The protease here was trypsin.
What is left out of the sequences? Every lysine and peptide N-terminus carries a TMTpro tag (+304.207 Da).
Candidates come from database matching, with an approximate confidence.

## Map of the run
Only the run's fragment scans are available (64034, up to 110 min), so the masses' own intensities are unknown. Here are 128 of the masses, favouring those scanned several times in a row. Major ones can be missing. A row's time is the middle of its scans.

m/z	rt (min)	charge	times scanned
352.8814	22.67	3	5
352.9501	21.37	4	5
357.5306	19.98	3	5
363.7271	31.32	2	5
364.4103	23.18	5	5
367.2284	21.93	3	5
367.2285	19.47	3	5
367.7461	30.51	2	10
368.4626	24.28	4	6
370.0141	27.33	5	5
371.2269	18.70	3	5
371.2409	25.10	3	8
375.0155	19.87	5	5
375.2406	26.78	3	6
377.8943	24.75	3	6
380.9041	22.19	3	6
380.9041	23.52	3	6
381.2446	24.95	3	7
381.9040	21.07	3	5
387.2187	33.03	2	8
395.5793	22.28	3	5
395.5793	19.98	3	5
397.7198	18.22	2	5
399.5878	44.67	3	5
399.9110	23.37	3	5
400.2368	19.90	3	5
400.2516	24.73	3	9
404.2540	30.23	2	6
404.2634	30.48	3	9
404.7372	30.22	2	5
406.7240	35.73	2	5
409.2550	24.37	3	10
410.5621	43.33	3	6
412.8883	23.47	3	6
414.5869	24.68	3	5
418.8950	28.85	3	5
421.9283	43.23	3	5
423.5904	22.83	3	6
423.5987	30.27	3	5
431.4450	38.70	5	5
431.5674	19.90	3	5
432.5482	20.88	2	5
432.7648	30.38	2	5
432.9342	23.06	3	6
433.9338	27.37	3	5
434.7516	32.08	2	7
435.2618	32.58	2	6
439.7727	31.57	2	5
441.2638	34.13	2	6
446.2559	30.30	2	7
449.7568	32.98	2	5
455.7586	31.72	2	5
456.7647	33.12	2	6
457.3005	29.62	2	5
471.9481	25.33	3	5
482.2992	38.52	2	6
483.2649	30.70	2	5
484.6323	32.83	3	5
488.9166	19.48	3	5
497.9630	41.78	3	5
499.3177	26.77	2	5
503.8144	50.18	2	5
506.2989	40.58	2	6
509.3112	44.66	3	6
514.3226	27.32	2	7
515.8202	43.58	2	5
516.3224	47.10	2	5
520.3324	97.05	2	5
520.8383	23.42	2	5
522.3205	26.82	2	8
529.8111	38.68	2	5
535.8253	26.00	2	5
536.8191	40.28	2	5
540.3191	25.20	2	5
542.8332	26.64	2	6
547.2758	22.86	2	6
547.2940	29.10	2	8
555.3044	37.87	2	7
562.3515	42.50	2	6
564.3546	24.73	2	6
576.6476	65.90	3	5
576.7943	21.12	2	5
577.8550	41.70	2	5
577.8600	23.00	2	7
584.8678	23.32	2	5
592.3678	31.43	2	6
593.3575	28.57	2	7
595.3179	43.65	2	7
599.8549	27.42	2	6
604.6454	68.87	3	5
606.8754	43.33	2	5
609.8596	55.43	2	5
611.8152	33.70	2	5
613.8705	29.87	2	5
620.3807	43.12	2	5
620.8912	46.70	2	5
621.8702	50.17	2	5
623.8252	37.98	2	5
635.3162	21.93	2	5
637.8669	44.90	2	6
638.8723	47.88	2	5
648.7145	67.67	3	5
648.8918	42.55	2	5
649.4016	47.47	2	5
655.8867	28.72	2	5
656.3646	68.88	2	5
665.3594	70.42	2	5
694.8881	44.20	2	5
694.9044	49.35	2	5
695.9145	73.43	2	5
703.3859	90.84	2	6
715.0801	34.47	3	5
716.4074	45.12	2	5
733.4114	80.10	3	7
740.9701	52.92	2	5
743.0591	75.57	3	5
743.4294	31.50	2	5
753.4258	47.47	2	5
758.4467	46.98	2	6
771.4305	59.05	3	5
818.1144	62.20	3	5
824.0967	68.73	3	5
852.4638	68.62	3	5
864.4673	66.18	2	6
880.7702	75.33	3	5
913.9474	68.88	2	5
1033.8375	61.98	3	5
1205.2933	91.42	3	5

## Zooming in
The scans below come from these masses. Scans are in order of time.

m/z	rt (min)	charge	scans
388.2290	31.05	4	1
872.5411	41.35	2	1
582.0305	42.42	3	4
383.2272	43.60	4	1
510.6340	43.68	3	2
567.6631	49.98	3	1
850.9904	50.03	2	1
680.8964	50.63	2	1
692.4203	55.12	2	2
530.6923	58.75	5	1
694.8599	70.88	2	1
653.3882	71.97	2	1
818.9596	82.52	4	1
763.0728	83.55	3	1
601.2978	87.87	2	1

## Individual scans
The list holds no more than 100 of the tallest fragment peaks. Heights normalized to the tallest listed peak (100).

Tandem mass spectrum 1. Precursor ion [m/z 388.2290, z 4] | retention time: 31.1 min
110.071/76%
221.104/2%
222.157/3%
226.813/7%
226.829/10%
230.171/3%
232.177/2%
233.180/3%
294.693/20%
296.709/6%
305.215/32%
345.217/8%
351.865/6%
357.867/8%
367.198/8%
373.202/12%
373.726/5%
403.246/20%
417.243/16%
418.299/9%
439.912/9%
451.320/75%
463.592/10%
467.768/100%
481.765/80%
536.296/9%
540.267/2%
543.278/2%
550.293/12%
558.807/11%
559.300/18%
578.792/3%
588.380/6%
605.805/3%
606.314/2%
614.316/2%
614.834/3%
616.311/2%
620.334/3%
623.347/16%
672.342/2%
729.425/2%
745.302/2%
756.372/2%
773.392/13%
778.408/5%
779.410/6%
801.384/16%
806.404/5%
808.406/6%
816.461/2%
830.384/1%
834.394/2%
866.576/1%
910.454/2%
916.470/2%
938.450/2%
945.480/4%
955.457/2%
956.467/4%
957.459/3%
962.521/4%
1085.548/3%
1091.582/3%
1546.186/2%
Peak annotations:
b6++: 481.765
immonium H: 110.071
y1+: 451.320
tag ion: 305.215
y2++: 294.693
b5++: 417.243
b7++: 550.293
b1+: 418.299
b3++: 345.217
b7+++: 367.198
y2+: 588.380
b4++: 373.726
b6+: 962.521
b4-NH3+: 729.425
b5-NH3+: 816.461
Sequence: LRDGSEHK
Estimated confidence: almost certain

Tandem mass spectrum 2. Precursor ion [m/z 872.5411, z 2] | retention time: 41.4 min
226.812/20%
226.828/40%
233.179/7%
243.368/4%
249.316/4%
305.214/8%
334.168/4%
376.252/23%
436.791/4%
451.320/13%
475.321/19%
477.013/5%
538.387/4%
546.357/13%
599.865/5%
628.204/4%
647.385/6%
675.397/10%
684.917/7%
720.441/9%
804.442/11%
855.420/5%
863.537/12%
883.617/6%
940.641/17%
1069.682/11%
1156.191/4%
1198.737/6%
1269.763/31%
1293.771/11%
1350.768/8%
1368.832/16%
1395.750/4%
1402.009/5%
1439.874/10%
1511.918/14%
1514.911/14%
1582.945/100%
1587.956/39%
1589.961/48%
Peak annotations:
y6+: 1269.763
b1+: 376.252
b2+: 475.321
y3+: 940.641
y7+: 1368.832
y1+: 451.320
b3+: 546.357
precursor-H2O++: 863.537
y4+: 1069.682
b7+: 1293.771
b5+: 804.442
b4+: 675.397
tag ion: 305.214
y7++: 684.917
b7++: 647.385
y5+: 1198.737
y2+: 883.617
y5++: 599.865
Sequence: AVAEEGKK
Estimated confidence: almost certain

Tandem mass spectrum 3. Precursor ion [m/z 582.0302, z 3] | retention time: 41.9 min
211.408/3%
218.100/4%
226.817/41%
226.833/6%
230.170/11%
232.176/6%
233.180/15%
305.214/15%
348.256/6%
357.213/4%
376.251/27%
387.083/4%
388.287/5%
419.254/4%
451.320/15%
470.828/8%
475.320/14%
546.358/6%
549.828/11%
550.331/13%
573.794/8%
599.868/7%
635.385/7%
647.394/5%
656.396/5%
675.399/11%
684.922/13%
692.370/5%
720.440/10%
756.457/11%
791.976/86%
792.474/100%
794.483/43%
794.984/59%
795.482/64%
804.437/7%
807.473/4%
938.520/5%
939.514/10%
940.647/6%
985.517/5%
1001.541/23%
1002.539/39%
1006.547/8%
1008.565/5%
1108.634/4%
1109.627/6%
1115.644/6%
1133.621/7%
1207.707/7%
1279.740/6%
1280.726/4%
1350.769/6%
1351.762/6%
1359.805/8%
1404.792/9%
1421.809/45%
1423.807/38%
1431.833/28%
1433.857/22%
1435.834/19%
Same neutral mass as scan 2, at another charge. Shared peaks include that scan's b2+, b3+, b4+, b5+, y1+, y3+, y5++ and y7++.
Peak annotations:
b1+: 376.251
y1+: 451.320
tag ion: 305.214
b2+: 475.320
y7++: 684.922
b4+: 675.399
y3++: 470.828
y5++: 599.868
y6++: 635.385
b5+: 804.437
b3+: 546.358
y3+: 940.647
a1+: 348.256
Sequence: AVAEEGKK
Estimated confidence: highly likely

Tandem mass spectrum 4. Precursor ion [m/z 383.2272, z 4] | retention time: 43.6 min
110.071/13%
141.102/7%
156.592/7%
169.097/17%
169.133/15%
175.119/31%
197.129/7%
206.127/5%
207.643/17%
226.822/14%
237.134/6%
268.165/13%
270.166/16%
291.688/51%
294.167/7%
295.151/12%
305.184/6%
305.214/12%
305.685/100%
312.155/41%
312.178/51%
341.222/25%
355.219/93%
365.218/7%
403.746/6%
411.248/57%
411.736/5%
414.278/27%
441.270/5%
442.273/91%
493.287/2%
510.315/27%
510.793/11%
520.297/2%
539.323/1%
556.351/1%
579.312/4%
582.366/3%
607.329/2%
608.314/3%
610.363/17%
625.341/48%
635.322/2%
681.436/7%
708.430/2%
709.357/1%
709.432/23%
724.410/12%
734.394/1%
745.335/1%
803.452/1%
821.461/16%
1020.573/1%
Peak annotations:
b3++: 305.685
b4++: 355.219
b1+: 442.273
y3+: 411.248
y2+: 312.178
y5+: 625.341
internal PVD: 312.155
y1+: 175.119
a1+: 414.278
y4+: 510.315
b4+: 709.432
b3+: 610.363
internal PA: 169.097
y7+: 821.461
b2++: 270.166
internal VP-CO: 169.133
immonium H: 110.071
internal PAV: 268.165
y6+: 724.410
tag ion: 305.214
y2-NH3+: 295.151
b7++: 510.793
y2-H2O+: 294.167
a4+: 681.436
internal PA-CO: 141.102
y2++: 156.592
internal PAVP: 365.218
internal VP: 197.129
b5++: 403.746
internal VH: 237.134
y3++: 206.127
internal PAVPVD: 579.312
a3+: 582.366
y5-NH3+: 608.314
y4-NH3+: 493.287
y5-H2O+: 607.329
b2+: 539.323
y7-H2O+: 803.452
b7+: 1020.573
Sequence: HPAVPVDVVHR
Estimated confidence: almost certain

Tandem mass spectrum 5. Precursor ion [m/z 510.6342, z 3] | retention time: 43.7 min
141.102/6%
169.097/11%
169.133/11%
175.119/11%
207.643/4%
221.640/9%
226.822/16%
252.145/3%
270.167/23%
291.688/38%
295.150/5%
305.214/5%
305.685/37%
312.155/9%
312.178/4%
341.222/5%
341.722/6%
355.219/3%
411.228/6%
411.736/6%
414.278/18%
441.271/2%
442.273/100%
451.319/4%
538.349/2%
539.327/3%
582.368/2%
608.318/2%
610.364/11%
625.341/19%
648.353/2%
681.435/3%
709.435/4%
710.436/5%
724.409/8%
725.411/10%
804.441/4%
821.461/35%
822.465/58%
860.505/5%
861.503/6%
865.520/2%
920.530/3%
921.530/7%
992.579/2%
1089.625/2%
Same neutral mass as scan 4, in a different charge state and at about the same time. Shared peaks include that scan's b3++, b4+, b4++, y1+, y2+, y5+, y6+ and y7+.
Peak annotations:
b1+: 442.273
b3++: 305.685
y7+: 821.461
b2++: 270.167
y5+: 625.341
a1+: 414.278
b3+: 610.364
y1+: 175.119
internal PA: 169.097
internal PVD: 312.155
b1++: 221.640
y6+: 724.409
internal PA-CO: 141.102
tag ion: 305.214
y2-NH3+: 295.150
y2+: 312.178
y7-NH3+: 804.441
b4+: 709.435
b4++: 355.219
y8+: 920.530
a4+: 681.435
b2+: 539.327
a3+: 582.368
y5-NH3+: 608.318
Sequence: HPAVPVDVVHR
Estimated confidence: almost certain

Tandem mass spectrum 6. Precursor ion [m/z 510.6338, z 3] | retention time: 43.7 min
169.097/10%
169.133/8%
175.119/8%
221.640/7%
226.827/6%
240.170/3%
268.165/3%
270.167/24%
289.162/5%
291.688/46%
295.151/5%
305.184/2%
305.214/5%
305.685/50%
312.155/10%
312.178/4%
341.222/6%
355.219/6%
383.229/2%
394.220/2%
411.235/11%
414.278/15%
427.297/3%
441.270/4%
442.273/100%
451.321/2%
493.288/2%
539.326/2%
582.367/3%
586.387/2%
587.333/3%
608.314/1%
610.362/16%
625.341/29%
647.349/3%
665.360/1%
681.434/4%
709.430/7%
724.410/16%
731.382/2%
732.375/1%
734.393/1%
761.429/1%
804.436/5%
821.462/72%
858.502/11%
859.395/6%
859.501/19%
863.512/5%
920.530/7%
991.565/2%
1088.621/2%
The same neutral mass as scan 4, in a different charge state and at about the same time. The peaks in common include that scan's b3++, b4+, b4++, y1+, y2+, y5+, y6+ and y7+.
Peak annotations:
b1+: 442.273
y7+: 821.462
b3++: 305.685
y5+: 625.341
b2++: 270.167
b3+: 610.362
y6+: 724.410
a1+: 414.278
y7++: 411.235
internal PA: 169.097
internal PVD: 312.155
y1+: 175.119
b1++: 221.640
y8+: 920.530
b4+: 709.430
b4++: 355.219
y2-NH3+: 295.151
y7-NH3+: 804.436
tag ion: 305.214
a4+: 681.434
y2+: 312.178
a3+: 582.367
internal PVDVVH: 647.349
internal PAV: 268.165
b2+: 539.326
y3-NH3+: 394.220
y10+: 1088.621
y9+: 991.565
y4-NH3+: 493.288
y5-NH3+: 608.314
Sequence: HPAVPVDVVHR
Estimated confidence: almost certain

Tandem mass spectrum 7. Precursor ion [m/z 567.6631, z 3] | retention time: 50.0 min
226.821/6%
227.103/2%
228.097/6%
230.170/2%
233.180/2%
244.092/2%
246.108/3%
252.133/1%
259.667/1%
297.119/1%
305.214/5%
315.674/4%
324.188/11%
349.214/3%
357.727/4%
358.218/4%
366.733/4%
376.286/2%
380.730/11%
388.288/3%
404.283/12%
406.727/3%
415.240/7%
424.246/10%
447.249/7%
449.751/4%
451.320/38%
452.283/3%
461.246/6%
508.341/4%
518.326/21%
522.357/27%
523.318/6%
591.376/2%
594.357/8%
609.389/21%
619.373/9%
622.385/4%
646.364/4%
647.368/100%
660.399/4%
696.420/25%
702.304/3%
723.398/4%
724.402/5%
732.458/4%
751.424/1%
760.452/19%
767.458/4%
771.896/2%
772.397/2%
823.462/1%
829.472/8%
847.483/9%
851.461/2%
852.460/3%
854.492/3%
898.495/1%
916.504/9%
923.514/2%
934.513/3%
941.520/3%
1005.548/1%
Peak annotations:
b3+: 647.368
y1+: 451.320
y2+: 522.357
y4+: 696.420
b2+: 518.326
y3+: 609.389
b4+: 760.452
b1+: 404.283
b6-H2O+: 916.504
b5+: 847.483
a3+: 619.373
b5-H2O+: 829.472
internal SSA-H2O: 228.097
tag ion: 305.214
a4+: 732.458
y5+: 767.458
b6+: 934.513
y7+: 941.520
y6+: 854.492
internal SSA: 246.108
y3-H2O+: 591.376
a1+: 376.286
internal NE: 244.092
y7-H2O+: 923.514
b7+: 1005.548
Sequence: VNEISSASSAK
Estimated confidence: almost certain

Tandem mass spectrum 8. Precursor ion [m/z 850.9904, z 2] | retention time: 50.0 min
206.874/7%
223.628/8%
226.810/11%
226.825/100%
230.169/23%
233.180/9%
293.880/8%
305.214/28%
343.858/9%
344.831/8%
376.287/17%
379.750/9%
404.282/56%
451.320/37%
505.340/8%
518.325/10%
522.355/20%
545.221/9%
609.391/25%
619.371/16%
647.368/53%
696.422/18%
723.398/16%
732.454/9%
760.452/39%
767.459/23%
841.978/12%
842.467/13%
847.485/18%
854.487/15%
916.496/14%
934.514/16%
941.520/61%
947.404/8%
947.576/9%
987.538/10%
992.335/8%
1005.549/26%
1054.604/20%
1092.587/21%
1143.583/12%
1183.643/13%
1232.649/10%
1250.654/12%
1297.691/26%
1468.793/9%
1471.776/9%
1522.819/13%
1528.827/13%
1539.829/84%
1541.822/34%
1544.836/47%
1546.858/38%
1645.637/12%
The same neutral mass as scan 7, at another charge and at about the same time. The peaks in common include scan 7's b7+, y1+, y2+, y3+, y4+, y5+, y6+ and y7+.
Peak annotations:
y7+: 941.520
b1+: 404.282
b3+: 647.368
b4+: 760.452
y1+: 451.320
tag ion: 305.214
y10+: 1297.691
b7+: 1005.549
y3+: 609.391
y5+: 767.459
b8+: 1092.587
y8+: 1054.604
y2+: 522.355
b5+: 847.485
y4+: 696.422
a1+: 376.287
b6+: 934.514
a3+: 619.371
y6+: 854.487
b6-H2O+: 916.496
y9+: 1183.643
precursor-NH3++: 842.467
precursor-H2O++: 841.978
b10+: 1250.654
b7-H2O+: 987.538
b2+: 518.325
b10-H2O+: 1232.649
a4+: 732.454
Sequence: VNEISSASSAK
Estimated confidence: almost certain

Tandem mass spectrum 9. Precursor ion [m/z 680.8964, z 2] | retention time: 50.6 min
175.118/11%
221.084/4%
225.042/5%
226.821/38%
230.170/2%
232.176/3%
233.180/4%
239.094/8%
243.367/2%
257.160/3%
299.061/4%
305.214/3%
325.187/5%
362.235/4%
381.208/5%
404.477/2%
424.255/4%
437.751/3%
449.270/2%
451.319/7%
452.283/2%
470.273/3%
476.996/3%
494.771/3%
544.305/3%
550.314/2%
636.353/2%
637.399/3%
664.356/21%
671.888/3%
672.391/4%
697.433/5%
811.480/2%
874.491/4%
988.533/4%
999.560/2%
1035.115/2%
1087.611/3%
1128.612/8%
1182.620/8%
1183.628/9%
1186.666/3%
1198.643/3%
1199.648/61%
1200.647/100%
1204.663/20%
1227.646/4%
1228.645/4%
Peak annotations:
b4+: 664.356
y1+: 175.118
y6+: 697.433
precursor-H2O++ 13C: 672.391
b6+: 874.491
b1+: 362.235
b7+: 988.533
b9+: 1186.666
b8+: 1087.611
y4-NH3+: 470.273
tag ion: 305.214
precursor-H2O++: 671.888
y2-NH3+: 257.160
b3+: 550.314
y9+: 999.560
b2+: 449.270
y7+: 811.480
Sequence: GSTNPINVVR
Estimated confidence: almost certain

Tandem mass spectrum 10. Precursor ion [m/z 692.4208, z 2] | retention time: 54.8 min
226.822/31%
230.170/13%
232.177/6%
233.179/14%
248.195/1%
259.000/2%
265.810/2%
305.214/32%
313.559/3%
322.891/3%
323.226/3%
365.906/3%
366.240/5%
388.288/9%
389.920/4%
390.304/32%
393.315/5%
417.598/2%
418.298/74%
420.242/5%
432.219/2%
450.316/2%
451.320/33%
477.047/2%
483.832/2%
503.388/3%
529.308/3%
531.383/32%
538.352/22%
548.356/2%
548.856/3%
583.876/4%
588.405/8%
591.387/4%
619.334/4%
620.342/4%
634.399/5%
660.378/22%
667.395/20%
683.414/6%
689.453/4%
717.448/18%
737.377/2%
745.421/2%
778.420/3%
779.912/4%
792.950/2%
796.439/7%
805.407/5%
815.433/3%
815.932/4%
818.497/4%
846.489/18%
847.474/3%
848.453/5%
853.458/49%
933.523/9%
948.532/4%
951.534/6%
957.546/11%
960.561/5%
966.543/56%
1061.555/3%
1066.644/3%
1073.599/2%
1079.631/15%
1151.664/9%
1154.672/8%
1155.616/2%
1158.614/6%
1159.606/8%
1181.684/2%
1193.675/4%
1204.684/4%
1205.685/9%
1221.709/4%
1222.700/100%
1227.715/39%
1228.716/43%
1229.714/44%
Peak annotations:
b1+: 418.298
y6+: 966.543
y5+: 853.458
y1+: 451.320
b2+: 531.383
a1+: 390.304
tag ion: 305.214
y2+: 538.352
y3+: 667.395
b5+: 846.489
b4+: 717.448
b6+: 933.523
b3+: 588.405
y4+: 796.439
precursor-H2O++: 683.414
a5+: 818.497
a4+: 689.453
y6-H2O+: 948.532
y4-H2O+: 778.420
a2+: 503.388
Sequence: IIGEESK
Estimated confidence: almost certain

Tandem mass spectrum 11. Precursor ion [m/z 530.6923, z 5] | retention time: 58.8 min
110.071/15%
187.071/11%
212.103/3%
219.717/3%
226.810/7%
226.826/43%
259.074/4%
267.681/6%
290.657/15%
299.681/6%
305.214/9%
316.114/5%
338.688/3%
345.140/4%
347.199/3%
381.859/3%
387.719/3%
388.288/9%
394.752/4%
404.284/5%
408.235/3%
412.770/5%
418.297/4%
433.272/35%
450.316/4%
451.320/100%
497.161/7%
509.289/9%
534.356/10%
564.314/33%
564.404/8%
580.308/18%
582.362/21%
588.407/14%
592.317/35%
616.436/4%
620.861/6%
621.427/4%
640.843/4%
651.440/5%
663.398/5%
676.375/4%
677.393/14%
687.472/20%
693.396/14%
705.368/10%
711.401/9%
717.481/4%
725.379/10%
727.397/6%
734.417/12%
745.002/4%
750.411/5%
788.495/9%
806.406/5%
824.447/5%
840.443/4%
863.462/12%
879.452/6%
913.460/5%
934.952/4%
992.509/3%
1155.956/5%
Peak annotations:
y1+: 451.320
b8++: 592.317
b4+: 687.472
immonium H: 110.071
b3+: 588.407
b10++: 705.368
tag ion: 305.214
y4+: 788.495
y2+: 564.404
internal HEDD: 497.161
y8++: 620.861
b12++: 806.406
b5++: 412.770
y3+: 651.440
b1+: 404.284
y13++: 913.460
y4++: 394.752
y9-H2O++: 676.375
b9++: 640.843
Sequence: VIAVHEDDPEMAHIHSIK
Estimated confidence: almost certain
Another precursor seems to contribute: QM[+15.9949]LGEEMK [z=3] - b2+ 580.308, y2+ 582.362, b3+ 693.396, y3+ 711.401, b4+ 750.411, y4+ 840.443, b5+ 879.452

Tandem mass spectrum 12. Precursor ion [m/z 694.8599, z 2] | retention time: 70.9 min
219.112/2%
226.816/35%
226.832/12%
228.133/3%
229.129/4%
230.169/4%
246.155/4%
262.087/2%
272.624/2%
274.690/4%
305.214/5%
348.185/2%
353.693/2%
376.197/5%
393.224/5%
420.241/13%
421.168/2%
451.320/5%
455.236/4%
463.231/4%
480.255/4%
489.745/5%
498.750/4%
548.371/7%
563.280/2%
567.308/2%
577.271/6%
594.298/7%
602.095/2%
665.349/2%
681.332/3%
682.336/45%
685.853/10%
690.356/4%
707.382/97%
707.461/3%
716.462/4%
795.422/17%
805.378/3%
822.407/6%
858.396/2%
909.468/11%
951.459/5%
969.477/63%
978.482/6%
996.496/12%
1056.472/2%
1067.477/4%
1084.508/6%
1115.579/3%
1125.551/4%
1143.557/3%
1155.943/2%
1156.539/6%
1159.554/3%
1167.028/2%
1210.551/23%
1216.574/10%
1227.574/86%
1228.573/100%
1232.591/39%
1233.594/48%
Peak annotations:
y6+: 707.382
y8+: 969.477
b3+: 682.336
b4+: 795.422
b1+: 420.241
b6+: 996.496
b5+: 909.468
precursor-H2O++: 685.853
y5+: 594.298
y7+: 822.407
b6-H2O+: 978.482
y5-NH3+: 577.271
y3+: 393.224
tag ion: 305.214
y3-NH3+: 376.197
y8-H2O+: 951.459
y4+: 480.255
y2+: 246.155
y4-NH3+: 463.231
y2-NH3+: 229.129
y6-NH3+: 690.356
b7-H2O+: 1125.551
b7+: 1143.557
y7-NH3+: 805.378
internal LN: 228.133
b2+: 567.308
internal FA: 219.112
Sequence: DFDLNSFAR
Estimated confidence: almost certain

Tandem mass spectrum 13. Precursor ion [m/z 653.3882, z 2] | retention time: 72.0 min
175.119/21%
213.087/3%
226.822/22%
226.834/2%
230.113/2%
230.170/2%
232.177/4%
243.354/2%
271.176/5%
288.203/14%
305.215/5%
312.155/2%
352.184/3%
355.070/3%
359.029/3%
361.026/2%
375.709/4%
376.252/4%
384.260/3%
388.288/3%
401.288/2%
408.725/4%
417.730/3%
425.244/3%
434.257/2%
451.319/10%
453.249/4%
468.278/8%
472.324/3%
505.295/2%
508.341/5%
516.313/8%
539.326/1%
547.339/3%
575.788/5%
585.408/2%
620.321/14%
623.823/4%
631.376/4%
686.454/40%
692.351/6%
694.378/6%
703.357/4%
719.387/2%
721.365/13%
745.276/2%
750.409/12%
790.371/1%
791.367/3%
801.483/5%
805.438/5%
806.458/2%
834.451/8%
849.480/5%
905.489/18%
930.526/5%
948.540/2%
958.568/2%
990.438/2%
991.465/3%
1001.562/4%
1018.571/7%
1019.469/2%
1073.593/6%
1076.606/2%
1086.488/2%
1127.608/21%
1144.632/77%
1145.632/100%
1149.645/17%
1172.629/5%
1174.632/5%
Peak annotations:
y6+: 686.454
y1+: 175.119
b6+: 905.489
b3+: 620.321
y2+: 288.203
b4+: 721.365
b5+: 834.451
b7+: 1018.571
y2-NH3+: 271.176
y7+: 801.483
y8+: 930.526
tag ion: 305.215
b1+: 376.252
b4-H2O+: 703.357
y3-NH3+: 384.260
y4+: 472.324
b2+: 505.295
a5+: 806.458
y5+: 585.408
y3+: 401.288
Sequence: AEDTLALLR
Estimated confidence: almost certain

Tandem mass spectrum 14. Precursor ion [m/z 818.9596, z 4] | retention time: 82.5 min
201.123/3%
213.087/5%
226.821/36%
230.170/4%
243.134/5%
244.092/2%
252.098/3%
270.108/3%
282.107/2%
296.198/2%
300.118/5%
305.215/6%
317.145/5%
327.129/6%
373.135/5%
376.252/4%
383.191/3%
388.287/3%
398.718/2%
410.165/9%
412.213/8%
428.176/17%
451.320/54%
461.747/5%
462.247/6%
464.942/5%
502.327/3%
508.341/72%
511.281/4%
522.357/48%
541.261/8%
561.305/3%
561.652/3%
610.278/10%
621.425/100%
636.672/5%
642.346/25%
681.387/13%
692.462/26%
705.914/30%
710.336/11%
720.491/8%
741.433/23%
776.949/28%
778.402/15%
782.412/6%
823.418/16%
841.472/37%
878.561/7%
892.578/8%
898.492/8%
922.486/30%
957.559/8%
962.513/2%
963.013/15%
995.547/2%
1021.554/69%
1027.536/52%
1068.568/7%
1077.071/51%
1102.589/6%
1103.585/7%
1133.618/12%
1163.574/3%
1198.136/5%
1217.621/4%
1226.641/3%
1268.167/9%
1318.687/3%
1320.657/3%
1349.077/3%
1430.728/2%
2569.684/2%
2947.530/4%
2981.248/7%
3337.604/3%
Peak annotations:
y3+: 621.425
y1+: 451.320
b13++: 1027.536
b14++: 1077.071
y2+: 522.357
b10++: 841.472
b7++: 705.914
b9++: 776.949
b8++: 741.433
b4+: 778.402
b12++: 963.013
b15++: 1133.618
b18-H2O++: 1268.167
y4+: 720.491
b11++: 898.492
y6+: 878.561
b14-NH3++: 1068.568
tag ion: 305.215
internal ENE: 373.135
internal IE: 243.134
b16++: 1198.136
b1+: 376.252
internal IS: 201.123
b17++: 1226.641
internal EN: 244.092
Sequence: AWTDISKAAENEEVIEGTVVAK
Estimated confidence: almost certain
Another precursor seems to contribute: EM[+15.9949]EIVVPDSQLSLAIGK [z=3] - y2+ 508.341, y4+ 692.462, b3+ 710.336, b4+ 823.418, y6+ 892.578, b5+ 922.486, b6+ 1021.554, b9+ 1320.657

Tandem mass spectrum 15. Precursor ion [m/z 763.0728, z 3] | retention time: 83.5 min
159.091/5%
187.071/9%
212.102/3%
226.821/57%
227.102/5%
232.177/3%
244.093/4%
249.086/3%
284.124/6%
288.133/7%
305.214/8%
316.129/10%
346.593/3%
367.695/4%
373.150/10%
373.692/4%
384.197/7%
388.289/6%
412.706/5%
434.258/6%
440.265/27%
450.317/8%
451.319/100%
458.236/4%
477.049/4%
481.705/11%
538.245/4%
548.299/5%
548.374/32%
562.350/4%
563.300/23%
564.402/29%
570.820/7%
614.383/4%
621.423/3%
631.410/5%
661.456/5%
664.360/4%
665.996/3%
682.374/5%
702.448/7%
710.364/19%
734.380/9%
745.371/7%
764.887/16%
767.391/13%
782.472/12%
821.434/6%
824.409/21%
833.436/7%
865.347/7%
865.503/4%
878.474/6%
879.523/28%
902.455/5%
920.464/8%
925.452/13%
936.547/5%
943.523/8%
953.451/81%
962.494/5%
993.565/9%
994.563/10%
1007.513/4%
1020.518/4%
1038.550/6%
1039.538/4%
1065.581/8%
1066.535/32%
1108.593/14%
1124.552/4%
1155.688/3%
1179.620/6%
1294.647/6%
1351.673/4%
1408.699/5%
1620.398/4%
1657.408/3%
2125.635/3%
Peak annotations:
y1+: 451.319
b6+: 953.451
b7+: 1066.535
y2+: 564.402
y4+: 879.523
y4++: 440.265
b2+: 563.300
b5+: 824.409
b3+: 710.364
y7+: 1108.593
a6+: 925.452
b4+: 767.391
y3+: 782.472
internal PW[+31.9898]: 316.129
y6+ 13C: 994.563
internal GPW[+31.9898]: 373.150
y6+: 993.565
internal GE: 187.071
tag ion: 305.214
internal PW[+31.9898]-CO: 288.133
b8+: 1179.620
b9+: 1294.647
b1+: 434.258
a3+: 682.374
y5+: 936.547
immonium W: 159.091
b11+: 1408.699
b10+: 1351.673
internal GGE: 244.093
internal GGP: 212.102
Sequence: EEFGGELIDGGPW[+31.9898]LK
Estimated confidence: highly likely

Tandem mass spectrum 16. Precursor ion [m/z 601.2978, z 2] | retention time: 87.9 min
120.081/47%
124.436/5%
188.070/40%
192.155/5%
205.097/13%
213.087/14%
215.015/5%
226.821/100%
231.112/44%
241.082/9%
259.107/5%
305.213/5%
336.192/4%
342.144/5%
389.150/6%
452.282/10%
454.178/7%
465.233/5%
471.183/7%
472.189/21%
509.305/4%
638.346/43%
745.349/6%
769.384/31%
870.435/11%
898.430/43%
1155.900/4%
Peak annotations:
immonium F: 120.081
b3+: 638.346
b5+: 898.430
b4+: 769.384
y1+: 205.097
a5+: 870.435
b1+: 452.282
tag ion: 305.213
b2+: 509.305
Sequence: FGEMEVW
Estimated confidence: almost certain

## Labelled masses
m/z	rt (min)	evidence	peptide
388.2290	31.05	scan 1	LRDGSEHK
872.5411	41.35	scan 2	AVAEEGKK
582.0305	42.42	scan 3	AVAEEGKK
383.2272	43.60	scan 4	HPAVPVDVVHR
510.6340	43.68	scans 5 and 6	HPAVPVDVVHR
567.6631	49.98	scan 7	VNEISSASSAK
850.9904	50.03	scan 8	VNEISSASSAK
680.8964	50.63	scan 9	GSTNPINVVR
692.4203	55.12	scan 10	IIGEESK
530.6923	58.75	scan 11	VIAVHEDDPEMAHIHSIK
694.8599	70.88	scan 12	DFDLNSFAR
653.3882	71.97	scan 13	AEDTLALLR
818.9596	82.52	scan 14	AWTDISKAAENEEVIEGTVVAK
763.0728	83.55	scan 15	EEFGGELIDGGPW[+31.9898]LK
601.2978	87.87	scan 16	FGEMEVW